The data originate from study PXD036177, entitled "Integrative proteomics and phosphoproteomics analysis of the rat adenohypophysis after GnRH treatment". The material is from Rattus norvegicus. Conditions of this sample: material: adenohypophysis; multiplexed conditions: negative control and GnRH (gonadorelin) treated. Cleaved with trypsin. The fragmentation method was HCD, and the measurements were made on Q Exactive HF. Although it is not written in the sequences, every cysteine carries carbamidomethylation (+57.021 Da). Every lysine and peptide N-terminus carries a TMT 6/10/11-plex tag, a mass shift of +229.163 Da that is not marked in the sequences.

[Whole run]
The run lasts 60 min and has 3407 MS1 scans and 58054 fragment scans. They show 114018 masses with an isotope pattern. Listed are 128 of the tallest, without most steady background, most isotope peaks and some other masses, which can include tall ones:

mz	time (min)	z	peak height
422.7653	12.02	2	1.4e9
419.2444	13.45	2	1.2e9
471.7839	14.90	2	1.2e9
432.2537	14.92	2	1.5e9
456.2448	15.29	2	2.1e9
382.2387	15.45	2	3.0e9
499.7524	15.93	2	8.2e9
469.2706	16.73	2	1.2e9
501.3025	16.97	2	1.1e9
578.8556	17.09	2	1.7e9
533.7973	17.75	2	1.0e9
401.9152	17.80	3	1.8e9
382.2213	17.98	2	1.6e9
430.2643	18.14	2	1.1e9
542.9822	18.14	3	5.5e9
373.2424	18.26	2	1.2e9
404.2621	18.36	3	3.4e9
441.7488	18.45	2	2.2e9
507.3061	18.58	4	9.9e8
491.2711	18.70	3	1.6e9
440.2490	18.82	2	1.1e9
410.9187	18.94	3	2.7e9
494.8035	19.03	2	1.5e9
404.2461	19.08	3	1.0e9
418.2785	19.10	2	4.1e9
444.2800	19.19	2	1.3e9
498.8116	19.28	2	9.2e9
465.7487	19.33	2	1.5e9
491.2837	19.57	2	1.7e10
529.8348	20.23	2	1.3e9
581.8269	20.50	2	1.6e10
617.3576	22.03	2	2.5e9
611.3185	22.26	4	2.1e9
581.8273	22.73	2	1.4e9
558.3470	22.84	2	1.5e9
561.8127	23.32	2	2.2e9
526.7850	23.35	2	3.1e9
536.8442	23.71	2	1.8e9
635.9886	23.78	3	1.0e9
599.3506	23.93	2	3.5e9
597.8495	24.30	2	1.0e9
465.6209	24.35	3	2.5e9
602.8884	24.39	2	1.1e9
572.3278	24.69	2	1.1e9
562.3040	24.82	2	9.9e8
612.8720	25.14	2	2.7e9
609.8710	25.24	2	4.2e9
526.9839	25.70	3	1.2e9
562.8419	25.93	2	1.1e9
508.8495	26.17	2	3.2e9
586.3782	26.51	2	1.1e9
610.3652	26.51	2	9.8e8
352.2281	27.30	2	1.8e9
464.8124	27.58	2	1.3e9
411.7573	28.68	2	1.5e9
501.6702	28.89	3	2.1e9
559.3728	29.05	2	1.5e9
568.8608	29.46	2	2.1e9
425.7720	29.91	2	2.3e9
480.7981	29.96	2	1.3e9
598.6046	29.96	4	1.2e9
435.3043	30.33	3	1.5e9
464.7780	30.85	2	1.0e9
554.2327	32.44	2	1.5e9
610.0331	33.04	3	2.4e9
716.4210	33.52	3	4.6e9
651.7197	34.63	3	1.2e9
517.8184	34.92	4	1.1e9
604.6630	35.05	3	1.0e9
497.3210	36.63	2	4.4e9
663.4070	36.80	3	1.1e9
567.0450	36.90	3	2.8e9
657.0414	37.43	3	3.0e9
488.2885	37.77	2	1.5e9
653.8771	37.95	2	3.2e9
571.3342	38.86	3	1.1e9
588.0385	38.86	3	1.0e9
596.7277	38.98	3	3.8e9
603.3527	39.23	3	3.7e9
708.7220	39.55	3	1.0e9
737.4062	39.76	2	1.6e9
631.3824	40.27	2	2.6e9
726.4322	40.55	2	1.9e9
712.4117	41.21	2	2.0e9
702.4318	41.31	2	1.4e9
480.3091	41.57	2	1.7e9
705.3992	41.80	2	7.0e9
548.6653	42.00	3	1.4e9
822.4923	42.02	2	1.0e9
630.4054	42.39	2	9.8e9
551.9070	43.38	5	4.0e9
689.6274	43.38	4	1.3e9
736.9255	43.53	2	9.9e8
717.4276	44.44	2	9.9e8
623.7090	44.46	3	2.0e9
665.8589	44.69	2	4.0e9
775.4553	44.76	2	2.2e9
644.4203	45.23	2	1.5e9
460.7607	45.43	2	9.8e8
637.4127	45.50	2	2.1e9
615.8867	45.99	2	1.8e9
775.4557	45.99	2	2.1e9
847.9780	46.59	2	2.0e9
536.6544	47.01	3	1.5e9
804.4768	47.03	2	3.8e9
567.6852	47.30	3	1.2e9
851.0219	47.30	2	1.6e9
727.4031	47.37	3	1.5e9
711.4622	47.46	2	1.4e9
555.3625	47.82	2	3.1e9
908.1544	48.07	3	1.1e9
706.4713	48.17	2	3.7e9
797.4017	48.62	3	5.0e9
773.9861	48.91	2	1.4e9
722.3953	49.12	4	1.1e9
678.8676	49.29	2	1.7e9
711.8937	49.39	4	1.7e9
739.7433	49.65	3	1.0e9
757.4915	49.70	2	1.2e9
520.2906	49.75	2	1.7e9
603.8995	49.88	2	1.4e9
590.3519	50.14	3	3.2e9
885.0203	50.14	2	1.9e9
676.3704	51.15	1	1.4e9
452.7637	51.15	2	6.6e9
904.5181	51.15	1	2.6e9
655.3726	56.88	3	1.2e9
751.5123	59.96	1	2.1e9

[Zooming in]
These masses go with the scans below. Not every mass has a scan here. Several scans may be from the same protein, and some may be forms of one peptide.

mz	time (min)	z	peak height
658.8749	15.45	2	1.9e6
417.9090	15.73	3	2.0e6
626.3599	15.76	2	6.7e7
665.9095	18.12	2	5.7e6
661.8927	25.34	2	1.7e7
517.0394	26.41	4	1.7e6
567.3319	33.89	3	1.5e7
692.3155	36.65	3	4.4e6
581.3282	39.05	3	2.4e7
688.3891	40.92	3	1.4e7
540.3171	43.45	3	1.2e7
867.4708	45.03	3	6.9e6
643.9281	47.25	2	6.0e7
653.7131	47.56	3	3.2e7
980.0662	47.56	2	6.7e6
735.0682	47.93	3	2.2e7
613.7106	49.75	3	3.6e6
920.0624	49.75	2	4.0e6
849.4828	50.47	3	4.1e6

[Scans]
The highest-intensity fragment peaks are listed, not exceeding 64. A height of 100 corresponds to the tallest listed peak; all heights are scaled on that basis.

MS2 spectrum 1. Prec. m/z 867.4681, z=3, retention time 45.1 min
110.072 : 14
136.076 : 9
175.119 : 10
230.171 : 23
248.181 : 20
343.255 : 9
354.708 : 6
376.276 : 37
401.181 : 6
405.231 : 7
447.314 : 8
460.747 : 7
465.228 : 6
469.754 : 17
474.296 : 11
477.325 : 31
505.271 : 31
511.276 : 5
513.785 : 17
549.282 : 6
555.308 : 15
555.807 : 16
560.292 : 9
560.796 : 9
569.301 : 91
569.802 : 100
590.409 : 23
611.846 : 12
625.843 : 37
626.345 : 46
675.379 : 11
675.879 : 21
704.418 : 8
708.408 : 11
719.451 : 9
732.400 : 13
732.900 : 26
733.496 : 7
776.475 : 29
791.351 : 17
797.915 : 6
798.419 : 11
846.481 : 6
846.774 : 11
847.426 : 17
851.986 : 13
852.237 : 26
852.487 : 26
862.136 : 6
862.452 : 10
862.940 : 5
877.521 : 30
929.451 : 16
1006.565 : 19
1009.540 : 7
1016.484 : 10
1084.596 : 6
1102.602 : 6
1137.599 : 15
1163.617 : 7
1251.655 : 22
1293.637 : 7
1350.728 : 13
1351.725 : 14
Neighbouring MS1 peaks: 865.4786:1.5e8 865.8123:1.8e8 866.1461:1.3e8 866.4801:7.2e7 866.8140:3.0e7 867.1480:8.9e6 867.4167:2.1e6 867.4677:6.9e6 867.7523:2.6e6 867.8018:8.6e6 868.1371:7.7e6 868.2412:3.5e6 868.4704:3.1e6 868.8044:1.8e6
Best hit: IMPHTEAQIVNMETGELTK
Probability: 99%
Competing matches: none
Peak identities: 110.072: Imm-H; 230.171: tag ion; 343.255: b1+; 354.708: b4++; 376.276: y1+; 405.231: b5++; 460.747: b6-H2O++; 469.754: b6++; 474.296: b2+; 477.325: y2+; 505.271: b7++; 560.292: b8-H2O++; 560.796: b8-H2O++ isotope; 569.301: b8++; 569.802: b8++ isotope; 590.409: y3+; 625.843: b9++; 626.345: b9++ isotope; 675.379: b10++; 708.408: b4+; 719.451: y4+; 732.400: b11++; 776.475: y5+; 797.915: b12++; 798.419: b12++ isotope; 877.521: y6+; 1006.565: y7+; 1009.540: b7+; 1137.599: b8+; 1251.655: y9+; 1350.728: y10+; 1351.725: y10+ isotope

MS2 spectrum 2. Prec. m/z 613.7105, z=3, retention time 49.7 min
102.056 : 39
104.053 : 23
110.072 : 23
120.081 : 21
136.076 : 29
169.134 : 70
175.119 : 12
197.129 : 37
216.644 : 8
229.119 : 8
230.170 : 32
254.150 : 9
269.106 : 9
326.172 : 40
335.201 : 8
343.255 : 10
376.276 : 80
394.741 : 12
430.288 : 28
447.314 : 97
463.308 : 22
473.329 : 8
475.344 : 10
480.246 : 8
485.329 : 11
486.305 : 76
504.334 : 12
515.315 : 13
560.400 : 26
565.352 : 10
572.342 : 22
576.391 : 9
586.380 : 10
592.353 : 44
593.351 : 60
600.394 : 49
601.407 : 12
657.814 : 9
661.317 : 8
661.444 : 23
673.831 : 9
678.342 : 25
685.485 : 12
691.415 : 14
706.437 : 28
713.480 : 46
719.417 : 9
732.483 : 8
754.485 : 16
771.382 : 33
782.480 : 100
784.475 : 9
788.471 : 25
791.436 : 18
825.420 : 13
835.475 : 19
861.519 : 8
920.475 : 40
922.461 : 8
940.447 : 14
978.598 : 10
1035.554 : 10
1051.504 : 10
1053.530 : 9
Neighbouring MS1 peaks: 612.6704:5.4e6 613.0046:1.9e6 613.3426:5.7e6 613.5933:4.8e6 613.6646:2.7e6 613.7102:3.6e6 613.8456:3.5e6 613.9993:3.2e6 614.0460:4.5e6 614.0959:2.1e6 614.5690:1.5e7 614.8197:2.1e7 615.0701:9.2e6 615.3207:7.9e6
Best hit: WVGPLPVEATLAK
Probability: 99%
Competing matches: none
Peak identities: 102.056: Imm-E; 230.170: tag ion; 254.150: int(VGP); 326.172: int(PVE); 376.276: y1+; 430.288: y2-NH3+; 447.314: y2+; 515.315: b2+; 560.400: y3+; 572.342: b3+; 661.444: y4+; 732.483: y5+; 754.485: a5+; 782.480: b5+; 861.519: y6+; 978.598: b7+

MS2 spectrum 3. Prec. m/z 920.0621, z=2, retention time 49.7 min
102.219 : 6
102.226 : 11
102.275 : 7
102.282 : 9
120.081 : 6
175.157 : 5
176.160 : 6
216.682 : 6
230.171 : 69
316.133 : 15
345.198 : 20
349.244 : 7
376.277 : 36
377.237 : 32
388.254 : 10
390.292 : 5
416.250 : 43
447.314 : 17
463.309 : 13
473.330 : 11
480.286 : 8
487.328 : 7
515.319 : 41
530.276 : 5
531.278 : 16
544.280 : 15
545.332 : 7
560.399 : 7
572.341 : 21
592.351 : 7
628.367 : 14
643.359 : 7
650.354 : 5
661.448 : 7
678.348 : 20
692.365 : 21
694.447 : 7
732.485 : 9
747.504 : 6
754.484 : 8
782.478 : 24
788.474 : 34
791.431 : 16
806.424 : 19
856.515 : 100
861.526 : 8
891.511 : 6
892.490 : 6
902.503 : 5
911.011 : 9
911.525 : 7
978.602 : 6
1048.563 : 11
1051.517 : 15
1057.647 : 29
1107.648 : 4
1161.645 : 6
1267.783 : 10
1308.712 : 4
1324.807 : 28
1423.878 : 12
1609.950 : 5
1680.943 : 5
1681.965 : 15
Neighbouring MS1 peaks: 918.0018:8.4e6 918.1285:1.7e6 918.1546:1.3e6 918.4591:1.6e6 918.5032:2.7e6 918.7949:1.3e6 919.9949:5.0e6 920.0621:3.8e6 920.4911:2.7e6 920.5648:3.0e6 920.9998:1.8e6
Same neutral mass as scan 2, at another charge and at about the same time. Recurring here: that scan's b5+, b7+, y1+, y2+, y3+, y4+, y5+ and y6+.
Best hit: WVGPLPVEATLAK
Probability: 99%
Competing matches: none
Peak identities: 230.171: tag ion; 376.277: y1+; 388.254: a1+; 416.250: b1+; 447.314: y2+; 487.328: a2+; 515.319: b2+; 560.399: y3+; 572.341: b3+; 661.448: y4+; 732.485: y5+; 754.484: a5+; 782.478: b5+; 861.526: y6+; 978.602: b7+; 1057.647: y8+; 1107.648: b8+; 1267.783: y10+; 1324.807: y11+; 1423.878: y12+

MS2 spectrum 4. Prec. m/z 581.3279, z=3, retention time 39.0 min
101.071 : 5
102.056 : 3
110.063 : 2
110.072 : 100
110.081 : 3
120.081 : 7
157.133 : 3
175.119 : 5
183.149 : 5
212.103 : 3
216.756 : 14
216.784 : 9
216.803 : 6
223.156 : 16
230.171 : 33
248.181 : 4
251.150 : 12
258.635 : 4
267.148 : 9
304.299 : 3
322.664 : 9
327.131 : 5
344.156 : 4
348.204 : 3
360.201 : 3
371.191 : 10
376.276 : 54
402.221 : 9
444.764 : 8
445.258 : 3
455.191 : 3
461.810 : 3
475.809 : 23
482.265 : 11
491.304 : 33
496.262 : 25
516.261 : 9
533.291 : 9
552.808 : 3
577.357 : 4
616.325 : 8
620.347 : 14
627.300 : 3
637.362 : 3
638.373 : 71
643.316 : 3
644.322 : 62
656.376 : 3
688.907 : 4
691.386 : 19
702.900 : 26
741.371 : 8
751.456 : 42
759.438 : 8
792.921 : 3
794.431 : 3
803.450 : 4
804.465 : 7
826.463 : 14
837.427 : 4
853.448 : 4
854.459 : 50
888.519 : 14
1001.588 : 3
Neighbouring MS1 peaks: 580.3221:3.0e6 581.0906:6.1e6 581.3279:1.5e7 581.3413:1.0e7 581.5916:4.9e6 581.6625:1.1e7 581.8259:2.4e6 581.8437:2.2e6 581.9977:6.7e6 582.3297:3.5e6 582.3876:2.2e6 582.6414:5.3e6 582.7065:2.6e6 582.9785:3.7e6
Best hit: GDNQPLHIFDK
Probability: 99%
Competing matches: none
Peak identities: 101.071: Imm-Q; 110.072: Imm-H; 120.081: Imm-F; 223.156: int(LH-CO); 230.171: tag ion; 251.150: int(LH); 348.204: int(PLH); 376.276: y1+; 402.221: b2+; 444.764: y5++; 455.191: int(DNQP); 491.304: y2+; 496.262: b7++; 516.261: b3+; 552.808: b8++; 616.325: a4+; 627.300: b4-NH3+; 638.373: y3+; 644.322: b4+; 741.371: b5+; 751.456: y4+; 826.463: a6+; 837.427: b6-NH3+; 854.459: b6+; 888.519: y5+; 1001.588: y6+

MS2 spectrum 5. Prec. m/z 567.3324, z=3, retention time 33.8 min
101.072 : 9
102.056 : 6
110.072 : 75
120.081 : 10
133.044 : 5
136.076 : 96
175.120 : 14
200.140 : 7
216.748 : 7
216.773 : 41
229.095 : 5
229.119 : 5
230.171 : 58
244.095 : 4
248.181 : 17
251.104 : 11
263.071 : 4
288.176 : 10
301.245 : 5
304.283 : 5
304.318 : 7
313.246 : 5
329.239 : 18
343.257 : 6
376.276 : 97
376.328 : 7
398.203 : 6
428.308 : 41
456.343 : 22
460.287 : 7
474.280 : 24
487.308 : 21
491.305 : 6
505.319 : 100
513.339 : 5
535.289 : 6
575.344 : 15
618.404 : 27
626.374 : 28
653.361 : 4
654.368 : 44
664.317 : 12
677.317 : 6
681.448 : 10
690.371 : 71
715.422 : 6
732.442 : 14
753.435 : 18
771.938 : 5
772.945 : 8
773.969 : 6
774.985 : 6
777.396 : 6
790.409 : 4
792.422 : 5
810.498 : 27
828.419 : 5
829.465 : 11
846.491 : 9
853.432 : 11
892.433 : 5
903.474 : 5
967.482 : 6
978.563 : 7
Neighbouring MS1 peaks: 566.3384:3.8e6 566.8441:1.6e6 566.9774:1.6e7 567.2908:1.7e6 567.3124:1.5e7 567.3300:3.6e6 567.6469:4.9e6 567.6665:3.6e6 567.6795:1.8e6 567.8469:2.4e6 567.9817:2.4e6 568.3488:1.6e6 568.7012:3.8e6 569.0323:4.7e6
Best hit: LLPQEHVYDK
Probability: 99%
Competing matches: none
Peak identities: 101.072: Imm-Q; 102.056: Imm-E; 110.072: Imm-H; 136.076: Imm-Y; 230.171: tag ion; 343.257: b1+; 376.276: y1+; 456.343: b2+; 474.280: b6++; 491.305: y2+; 654.368: y3+; 681.448: b4+; 753.435: y4+; 810.498: b5+
Another precursor seems to contribute: VVM(ox)DYNNLEK [z=3] - 428.308: b2+; 505.319: y2+; 575.344: b3+; 618.404: y3+; 690.371: b4+; 732.442: y4+; 846.491: y5+; 853.432: b5+; 967.482: b6+

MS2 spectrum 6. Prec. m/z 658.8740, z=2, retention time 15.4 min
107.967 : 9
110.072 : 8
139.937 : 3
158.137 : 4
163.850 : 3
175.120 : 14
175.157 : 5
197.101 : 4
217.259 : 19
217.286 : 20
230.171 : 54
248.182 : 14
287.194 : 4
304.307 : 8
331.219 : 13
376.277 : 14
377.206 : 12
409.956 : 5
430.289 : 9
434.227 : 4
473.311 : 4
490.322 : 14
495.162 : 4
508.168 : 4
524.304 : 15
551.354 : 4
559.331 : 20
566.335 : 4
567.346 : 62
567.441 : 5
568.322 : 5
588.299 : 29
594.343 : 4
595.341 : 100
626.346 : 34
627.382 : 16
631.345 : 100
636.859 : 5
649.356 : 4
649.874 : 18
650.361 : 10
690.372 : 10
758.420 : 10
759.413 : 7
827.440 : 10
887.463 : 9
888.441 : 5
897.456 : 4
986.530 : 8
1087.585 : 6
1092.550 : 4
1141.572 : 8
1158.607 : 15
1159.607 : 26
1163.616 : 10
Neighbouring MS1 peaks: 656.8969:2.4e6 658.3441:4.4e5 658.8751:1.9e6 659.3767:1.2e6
Best hit: TVEMHNK
Probability: 99%
Competing matches: none
Peak identities: 110.072: Imm-H; 230.171: tag ion; 331.219: b1+; 376.277: y1+; 430.289: b2+; 490.322: y2+; 559.331: b3+; 627.382: y3+; 649.874: precursor-H2O++; 650.361: precursor-NH3++; 690.372: b4+; 758.420: y4+; 887.463: y5+; 986.530: y6+

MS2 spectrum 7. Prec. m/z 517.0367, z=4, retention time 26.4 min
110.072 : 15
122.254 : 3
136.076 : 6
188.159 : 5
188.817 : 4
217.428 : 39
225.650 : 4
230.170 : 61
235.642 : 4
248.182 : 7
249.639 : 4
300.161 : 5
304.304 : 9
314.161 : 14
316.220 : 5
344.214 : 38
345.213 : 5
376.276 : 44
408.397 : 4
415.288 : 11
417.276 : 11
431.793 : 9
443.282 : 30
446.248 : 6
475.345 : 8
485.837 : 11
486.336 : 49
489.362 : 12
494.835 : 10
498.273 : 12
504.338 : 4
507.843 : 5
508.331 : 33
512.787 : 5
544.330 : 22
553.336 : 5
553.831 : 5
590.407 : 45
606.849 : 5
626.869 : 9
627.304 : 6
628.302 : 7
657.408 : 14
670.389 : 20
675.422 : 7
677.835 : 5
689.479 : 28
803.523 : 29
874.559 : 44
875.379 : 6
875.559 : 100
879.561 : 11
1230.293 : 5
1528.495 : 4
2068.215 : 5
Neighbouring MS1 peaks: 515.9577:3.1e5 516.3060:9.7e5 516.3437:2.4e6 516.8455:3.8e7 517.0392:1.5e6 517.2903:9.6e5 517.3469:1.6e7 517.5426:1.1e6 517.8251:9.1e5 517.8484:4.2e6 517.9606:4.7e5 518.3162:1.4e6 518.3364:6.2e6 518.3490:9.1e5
Best hit: MHEVSFQDKEK
Probability: 90%
Competing matches: none
Peak identities: 110.072: Imm-H; 230.170: tag ion; 249.639: b2++; 314.161: b3++; 376.276: y1+; 431.793: y3++; 498.273: b2+; 512.787: precursor-NH3++++; 544.330: y5-H2O++; 553.336: y5++; 626.869: y6++; 627.304: b3+; 670.389: y7++

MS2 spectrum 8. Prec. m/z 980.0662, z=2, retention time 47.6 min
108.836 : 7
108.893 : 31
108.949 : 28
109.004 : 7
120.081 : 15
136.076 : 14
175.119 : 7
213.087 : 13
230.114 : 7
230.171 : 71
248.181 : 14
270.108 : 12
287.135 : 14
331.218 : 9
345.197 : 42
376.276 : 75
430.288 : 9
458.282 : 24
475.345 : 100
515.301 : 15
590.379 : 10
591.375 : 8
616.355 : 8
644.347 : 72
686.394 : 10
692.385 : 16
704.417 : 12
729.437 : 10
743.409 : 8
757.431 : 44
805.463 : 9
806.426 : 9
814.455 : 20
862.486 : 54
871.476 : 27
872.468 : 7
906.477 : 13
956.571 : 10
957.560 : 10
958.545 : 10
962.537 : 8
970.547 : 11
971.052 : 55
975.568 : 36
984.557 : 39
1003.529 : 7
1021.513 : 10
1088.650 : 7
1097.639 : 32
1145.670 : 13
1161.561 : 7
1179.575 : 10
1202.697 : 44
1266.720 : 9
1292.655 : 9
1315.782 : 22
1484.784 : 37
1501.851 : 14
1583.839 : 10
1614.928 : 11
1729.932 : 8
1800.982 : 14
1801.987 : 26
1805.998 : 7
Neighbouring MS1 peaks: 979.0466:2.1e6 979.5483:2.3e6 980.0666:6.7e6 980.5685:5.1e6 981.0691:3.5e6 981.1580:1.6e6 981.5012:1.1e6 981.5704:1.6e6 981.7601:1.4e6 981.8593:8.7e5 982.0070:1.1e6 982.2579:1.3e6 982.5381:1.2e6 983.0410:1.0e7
Best hit: DLGEIGGIIGTNDVK
Probability: 99%
Competing matches: none
Peak identities: 230.171: tag ion; 345.197: b1+; 376.276: y1+; 430.288: a2+; 458.282: b2+; 475.345: y2+; 515.301: b3+; 616.355: a4+; 644.347: b4+; 704.417: y4+; 729.437: a5+; 757.431: b5+; 805.463: y5+; 814.455: b6+; 862.486: y6+; 871.476: b7+; 957.560: y7-H2O+; 958.545: y7-NH3+; 971.052: precursor-H2O++; 975.568: y7+; 984.557: b8+; 1088.650: y8+; 1097.639: b9+; 1145.670: y9+; 1202.697: y10+; 1315.782: y11+; 1484.784: b13+; 1501.851: y13+; 1583.839: b14+; 1614.928: y14+

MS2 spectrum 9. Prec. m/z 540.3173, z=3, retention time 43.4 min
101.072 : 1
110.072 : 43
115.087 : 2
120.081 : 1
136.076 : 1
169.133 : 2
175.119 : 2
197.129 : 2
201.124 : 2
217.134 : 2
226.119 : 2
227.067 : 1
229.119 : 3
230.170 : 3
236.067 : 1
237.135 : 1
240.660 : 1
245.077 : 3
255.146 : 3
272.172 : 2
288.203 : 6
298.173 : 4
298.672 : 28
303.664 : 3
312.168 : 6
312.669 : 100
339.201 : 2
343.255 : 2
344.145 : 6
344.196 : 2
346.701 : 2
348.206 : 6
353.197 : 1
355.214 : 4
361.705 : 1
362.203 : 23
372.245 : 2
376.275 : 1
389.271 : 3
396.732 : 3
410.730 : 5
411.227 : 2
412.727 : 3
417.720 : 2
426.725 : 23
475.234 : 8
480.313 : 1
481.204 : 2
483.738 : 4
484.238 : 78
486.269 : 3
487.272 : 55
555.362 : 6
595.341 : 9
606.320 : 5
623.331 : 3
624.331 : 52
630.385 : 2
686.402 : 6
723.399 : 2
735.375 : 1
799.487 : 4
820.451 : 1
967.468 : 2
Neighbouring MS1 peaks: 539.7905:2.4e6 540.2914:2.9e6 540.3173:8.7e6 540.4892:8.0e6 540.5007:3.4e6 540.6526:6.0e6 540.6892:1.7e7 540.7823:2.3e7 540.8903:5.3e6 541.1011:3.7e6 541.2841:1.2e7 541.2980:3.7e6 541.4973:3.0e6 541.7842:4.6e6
Best hit: LHDPQLMGIIPR
Probability: 99%
Competing matches: none
Peak identities: 101.072: Imm-Q; 110.072: Imm-H; 175.119: y1+; 230.170: tag ion; 240.660: b2++; 255.146: y2-NH3+; 272.172: y2+; 298.173: b3++; 343.255: b1+; 346.701: b4++; 410.730: b5++; 480.313: b2+; 555.362: y5+; 595.341: b3+; 686.402: y6+; 799.487: y7+; 820.451: b5+

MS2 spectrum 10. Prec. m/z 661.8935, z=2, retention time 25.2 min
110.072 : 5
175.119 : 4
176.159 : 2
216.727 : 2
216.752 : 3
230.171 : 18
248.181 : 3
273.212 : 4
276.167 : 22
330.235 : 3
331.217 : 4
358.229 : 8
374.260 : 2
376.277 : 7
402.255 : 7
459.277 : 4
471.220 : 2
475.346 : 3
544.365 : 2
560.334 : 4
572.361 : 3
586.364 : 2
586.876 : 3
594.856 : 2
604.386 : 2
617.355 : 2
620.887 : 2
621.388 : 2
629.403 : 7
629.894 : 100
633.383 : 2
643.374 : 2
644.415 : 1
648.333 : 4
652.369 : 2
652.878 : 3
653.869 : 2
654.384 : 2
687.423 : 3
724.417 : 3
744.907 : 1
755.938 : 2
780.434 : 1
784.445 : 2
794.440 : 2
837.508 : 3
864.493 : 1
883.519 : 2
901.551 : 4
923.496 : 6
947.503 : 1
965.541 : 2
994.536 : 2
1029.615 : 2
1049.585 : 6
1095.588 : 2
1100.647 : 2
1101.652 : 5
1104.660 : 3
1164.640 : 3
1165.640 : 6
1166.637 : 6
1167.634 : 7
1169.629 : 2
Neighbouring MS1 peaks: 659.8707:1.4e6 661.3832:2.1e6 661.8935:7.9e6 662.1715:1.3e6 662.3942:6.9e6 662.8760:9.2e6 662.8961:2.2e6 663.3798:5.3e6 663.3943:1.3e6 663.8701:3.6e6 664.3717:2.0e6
Best hit: QTLM(ox)EVK
Probability: 90%
Competing matches: none
Peak identities: 230.171: tag ion; 330.235: a1+; 358.229: b1+; 376.277: y1+; 459.277: b2+; 475.346: y2+; 544.365: a3+; 572.361: b3+; 604.386: y3+; 629.894: precursor-CH4SO++; 652.878: precursor-H2O++; 687.423: y4-CH4SO+; 784.445: b5-CH4SO+; 901.551: y6-CH4SO+; 947.503: b6+; 965.541: y6+

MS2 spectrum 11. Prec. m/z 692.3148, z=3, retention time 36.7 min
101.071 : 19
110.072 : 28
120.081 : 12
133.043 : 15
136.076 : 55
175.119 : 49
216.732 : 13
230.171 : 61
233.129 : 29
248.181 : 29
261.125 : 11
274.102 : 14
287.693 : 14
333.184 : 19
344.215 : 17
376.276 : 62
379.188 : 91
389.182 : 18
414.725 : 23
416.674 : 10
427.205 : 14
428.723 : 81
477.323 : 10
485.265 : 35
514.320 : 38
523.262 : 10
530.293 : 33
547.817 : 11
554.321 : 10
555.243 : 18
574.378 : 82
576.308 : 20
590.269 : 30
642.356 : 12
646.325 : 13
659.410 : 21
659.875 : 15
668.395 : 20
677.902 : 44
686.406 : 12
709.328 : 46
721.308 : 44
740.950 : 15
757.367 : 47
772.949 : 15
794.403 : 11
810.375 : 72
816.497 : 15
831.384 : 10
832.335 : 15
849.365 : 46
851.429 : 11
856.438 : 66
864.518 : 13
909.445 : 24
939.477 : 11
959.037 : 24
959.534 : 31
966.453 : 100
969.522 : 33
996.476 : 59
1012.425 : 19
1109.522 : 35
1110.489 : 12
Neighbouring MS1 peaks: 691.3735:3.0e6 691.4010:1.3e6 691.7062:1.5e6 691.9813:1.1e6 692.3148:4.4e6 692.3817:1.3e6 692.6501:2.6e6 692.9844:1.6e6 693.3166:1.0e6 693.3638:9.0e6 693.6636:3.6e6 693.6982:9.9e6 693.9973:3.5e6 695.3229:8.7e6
Best hit: NWYTGDPYQMYHDR
Probability: 99%
Competing matches: none
Peak identities: 101.071: Imm-Q; 110.072: Imm-H; 136.076: Imm-Y; 175.119: y1+; 230.171: tag ion; 274.102: int(TGD); 344.215: b1+; 389.182: int(PYQ); 416.674: y6-NH3++; 427.205: y3+; 530.293: b2+; 555.243: y8++; 590.269: y4+; 721.308: y5+; 794.403: b4+; 832.335: y6-NH3+; 849.365: y6+; 851.429: b5+; 966.453: b6+; 1012.425: y7+
Another precursor seems to contribute: GLNPGPVNSCCIPTK [z=3] - 376.276: y1+; 477.323: y2+; 514.320: b3+; 574.378: y3+; 668.395: b5+; 864.518: b7+

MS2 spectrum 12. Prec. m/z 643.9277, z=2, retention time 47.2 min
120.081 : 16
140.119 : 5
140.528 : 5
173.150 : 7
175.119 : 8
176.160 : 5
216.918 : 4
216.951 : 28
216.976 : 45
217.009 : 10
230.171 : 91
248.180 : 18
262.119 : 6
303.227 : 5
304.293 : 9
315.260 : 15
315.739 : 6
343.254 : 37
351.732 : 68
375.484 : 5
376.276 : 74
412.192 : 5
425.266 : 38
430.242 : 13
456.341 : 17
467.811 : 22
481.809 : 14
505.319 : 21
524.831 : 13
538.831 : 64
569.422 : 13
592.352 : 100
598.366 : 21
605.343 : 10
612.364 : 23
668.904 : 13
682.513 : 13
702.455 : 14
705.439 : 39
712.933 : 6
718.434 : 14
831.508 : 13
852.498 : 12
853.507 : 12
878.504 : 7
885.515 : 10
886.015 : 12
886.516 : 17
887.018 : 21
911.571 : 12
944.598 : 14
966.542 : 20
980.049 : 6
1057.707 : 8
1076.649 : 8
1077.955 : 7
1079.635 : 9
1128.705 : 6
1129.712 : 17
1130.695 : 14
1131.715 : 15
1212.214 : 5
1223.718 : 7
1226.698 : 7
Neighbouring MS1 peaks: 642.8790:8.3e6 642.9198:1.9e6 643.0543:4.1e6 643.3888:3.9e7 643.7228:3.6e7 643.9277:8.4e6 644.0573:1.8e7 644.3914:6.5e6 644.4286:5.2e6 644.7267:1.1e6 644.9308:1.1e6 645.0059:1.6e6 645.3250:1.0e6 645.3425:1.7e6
Best hit: LLLLNDK
Probability: 95%
Competing matches: none
Peak identities: 230.171: tag ion; 315.260: a1+; 343.254: b1+; 376.276: y1+; 456.341: b2+; 569.422: b3+; 605.343: y3+; 682.513: b4+; 718.434: y4+; 831.508: y5+; 911.571: b6+; 944.598: y6+

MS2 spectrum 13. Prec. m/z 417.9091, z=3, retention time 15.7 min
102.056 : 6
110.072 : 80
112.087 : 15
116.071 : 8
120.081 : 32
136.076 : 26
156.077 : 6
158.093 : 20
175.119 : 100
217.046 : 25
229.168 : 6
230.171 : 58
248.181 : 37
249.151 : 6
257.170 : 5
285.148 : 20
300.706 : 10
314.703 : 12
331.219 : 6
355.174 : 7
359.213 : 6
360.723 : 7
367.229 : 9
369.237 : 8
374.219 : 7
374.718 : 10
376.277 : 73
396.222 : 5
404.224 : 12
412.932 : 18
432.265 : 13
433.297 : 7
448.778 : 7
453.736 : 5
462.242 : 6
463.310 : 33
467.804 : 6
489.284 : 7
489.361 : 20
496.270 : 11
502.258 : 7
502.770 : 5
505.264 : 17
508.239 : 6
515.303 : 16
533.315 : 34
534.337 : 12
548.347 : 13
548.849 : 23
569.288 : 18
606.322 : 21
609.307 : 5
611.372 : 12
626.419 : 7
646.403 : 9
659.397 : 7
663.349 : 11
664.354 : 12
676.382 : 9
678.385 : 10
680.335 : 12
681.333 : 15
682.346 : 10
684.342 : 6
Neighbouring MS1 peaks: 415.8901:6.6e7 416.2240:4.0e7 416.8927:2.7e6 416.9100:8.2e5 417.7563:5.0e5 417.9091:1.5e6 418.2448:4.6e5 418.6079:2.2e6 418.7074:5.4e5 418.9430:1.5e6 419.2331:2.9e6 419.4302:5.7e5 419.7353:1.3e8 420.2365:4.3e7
Best hit: TTTLTTTQR
Probability: 99%
Competing matches: none
Peak identities: 112.087: Imm-R-NH3; 158.093: y1-NH3+; 175.119: y1+; 230.171: tag ion; 331.219: b1+; 404.224: y3+; 432.265: b2+; 515.303: b3-H2O+; 533.315: b3+; 606.322: y5+; 646.403: b4+

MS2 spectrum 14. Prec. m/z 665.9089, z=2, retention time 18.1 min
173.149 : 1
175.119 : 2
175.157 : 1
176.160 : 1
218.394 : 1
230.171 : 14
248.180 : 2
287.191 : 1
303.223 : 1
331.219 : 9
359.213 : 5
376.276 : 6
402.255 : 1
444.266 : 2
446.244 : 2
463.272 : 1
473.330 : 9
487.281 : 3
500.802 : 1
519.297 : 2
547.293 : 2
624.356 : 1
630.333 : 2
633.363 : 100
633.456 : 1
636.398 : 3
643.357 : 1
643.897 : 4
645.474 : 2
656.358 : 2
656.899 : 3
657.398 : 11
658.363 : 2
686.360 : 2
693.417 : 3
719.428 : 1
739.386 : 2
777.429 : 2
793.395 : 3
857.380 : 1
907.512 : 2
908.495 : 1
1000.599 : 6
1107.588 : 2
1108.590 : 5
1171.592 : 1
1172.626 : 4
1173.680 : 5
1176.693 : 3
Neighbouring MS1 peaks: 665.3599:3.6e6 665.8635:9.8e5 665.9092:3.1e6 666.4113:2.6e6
Best hit: TPEEIRK
Probability: 75%
Competing matches: TPEELRK 10%
Peak identities, taking the likeliest candidate: 230.171: tag ion; 303.223: a1+; 331.219: b1+; 376.276: y1+; 500.802: y6++; 656.899: precursor-H2O++; 657.398: precursor-NH3++; 658.363: a4+; 686.360: b4+; 1000.599: y6+

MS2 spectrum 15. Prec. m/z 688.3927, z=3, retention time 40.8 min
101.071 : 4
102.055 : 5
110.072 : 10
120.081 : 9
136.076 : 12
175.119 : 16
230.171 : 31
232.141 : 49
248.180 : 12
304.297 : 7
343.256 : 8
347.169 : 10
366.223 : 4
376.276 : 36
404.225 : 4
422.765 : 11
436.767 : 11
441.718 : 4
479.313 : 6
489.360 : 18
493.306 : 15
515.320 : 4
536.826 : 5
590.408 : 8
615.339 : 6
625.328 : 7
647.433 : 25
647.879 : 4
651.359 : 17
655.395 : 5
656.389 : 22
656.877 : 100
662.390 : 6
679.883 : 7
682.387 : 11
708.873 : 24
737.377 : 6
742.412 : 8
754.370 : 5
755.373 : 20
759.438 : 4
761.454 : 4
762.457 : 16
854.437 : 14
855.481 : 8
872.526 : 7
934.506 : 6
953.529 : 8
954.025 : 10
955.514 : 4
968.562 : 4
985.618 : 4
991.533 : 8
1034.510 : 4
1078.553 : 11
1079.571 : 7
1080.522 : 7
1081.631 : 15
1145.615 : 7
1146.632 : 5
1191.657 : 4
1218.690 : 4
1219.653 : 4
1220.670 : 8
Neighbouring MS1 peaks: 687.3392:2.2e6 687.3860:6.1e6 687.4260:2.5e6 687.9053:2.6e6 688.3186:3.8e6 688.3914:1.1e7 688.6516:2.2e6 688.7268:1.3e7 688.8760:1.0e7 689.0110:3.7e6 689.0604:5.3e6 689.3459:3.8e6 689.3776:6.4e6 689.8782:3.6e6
Best hit: REPFLLSGGDDGTLK
Probability: 99%
Competing matches: none
Peak identities: 102.055: Imm-E; 120.081: Imm-F; 230.171: tag ion; 376.276: y1+; 436.767: b5++; 489.360: y2+; 493.306: b6++; 515.320: b2+; 536.826: b7++; 590.408: y3+; 647.433: y4+; 651.359: b10++; 682.387: precursor-H2O+++; 708.873: b11++; 737.377: b12++; 742.412: b4-NH3+; 759.438: b4+; 762.457: y5+; 855.481: b5-NH3+; 872.526: b5+; 934.506: y7+; 968.562: b6-NH3+; 985.618: b6+; 991.533: y8+; 1078.553: y9+; 1191.657: y10+

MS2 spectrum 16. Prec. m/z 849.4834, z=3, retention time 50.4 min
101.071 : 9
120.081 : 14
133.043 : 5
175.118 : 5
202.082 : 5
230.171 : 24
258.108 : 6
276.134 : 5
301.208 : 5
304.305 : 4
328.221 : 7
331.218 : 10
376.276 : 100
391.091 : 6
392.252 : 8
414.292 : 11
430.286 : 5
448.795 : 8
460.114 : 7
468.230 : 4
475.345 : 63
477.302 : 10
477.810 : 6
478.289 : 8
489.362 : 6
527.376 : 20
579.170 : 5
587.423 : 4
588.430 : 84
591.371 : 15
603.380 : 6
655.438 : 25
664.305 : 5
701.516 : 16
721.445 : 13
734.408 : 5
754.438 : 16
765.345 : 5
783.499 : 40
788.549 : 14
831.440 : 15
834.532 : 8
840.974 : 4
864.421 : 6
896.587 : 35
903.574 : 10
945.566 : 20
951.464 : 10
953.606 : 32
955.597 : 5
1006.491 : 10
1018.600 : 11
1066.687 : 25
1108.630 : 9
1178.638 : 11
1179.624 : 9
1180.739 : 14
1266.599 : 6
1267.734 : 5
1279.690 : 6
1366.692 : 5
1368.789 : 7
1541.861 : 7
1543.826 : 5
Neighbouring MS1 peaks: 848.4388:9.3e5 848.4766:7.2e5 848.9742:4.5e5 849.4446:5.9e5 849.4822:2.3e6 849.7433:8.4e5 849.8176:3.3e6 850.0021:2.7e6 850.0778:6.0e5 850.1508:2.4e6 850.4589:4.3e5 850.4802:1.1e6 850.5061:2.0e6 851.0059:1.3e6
Best hit: AILQQLGLNSTCDDSILVK
Probability: 99%
Competing matches: none
Peak identities: 101.071: Imm-Q; 133.043: Imm-C(cam); 202.082: int(NS); 230.171: tag ion; 301.208: b1+; 376.276: y1+; 391.091: int(CDD); 414.292: b2+; 475.345: y2+; 527.376: b3+; 588.430: y3+; 655.438: b4+; 701.516: y4+; 783.499: b5+; 788.549: y5+; 896.587: b6+; 903.574: y6+; 953.606: b7+; 1018.600: y7+; 1066.687: b8+; 1178.638: y8+; 1180.739: b9+; 1279.690: y9+; 1366.692: y10+; 1368.789: b11+

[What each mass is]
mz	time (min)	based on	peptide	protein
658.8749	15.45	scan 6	TVEMHNK	Hk1
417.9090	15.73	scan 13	TTTLTTTQR	Kif5c
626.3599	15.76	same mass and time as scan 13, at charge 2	TTTLTTTQR	Kif5c
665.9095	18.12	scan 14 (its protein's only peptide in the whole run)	TPEEIRK (I or L uncertain)	Skp1 (rests on one peptide)
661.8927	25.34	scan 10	QTLM(ox)EVK	Hk1
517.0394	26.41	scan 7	MHEVSFQDKEK	Kif5c
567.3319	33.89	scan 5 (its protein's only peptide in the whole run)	LLPQEHVYDK	Bbs5 (rests on one peptide)
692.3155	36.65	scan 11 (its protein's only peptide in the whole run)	NWYTGDPYQMYHDR	Mrpl35 (rests on one peptide)
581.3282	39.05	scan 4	GDNQPLHIFDK	Ppwd1
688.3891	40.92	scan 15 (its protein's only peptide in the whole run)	REPFLLSGGDDGTLK	Grwd1 (rests on one peptide)
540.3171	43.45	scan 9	LHDPQLMGIIPR	Kif5c (or a close relative)
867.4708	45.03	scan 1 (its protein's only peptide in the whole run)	IMPHTEAQIVNMETGELTK	Acsf2 (rests on one peptide)
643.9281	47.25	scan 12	LLLLNDK	Kif5c
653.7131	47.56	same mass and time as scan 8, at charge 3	DLGEIGGIIGTNDVK	Kif5c
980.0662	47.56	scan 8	DLGEIGGIIGTNDVK	Kif5c
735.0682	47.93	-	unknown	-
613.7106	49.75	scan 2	WVGPLPVEATLAK	Ppwd1
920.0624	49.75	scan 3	WVGPLPVEATLAK	Ppwd1
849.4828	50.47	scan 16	AILQQLGLNSTCDDSILVK	Hk1

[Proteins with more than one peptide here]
- Scans 2, 3 and 4: 2 peptides of Peptidylprolyl isomerase domain and WD repeat-containing protein 1 (Ppwd1, A6I5F6). These scans cover residues 50-62 and 210-220 of its 646 residues.
- Scans 6, 10 and 16: 3 peptides of Hexokinase-1 (Hk1, P05708). These scans cover residues 482-488, 552-558 and 802-820 of its 918 residues.
- Scans 7, 8, 9, 12 and 13: 5 peptides of Kinesin heavy chain isoform 5C (Kif5c, P56536). These scans cover residues 100-111, 522-530, 556-570, 676-686 and 769-775 of its 955 residues. 1 of the peptides could also come from a close relative.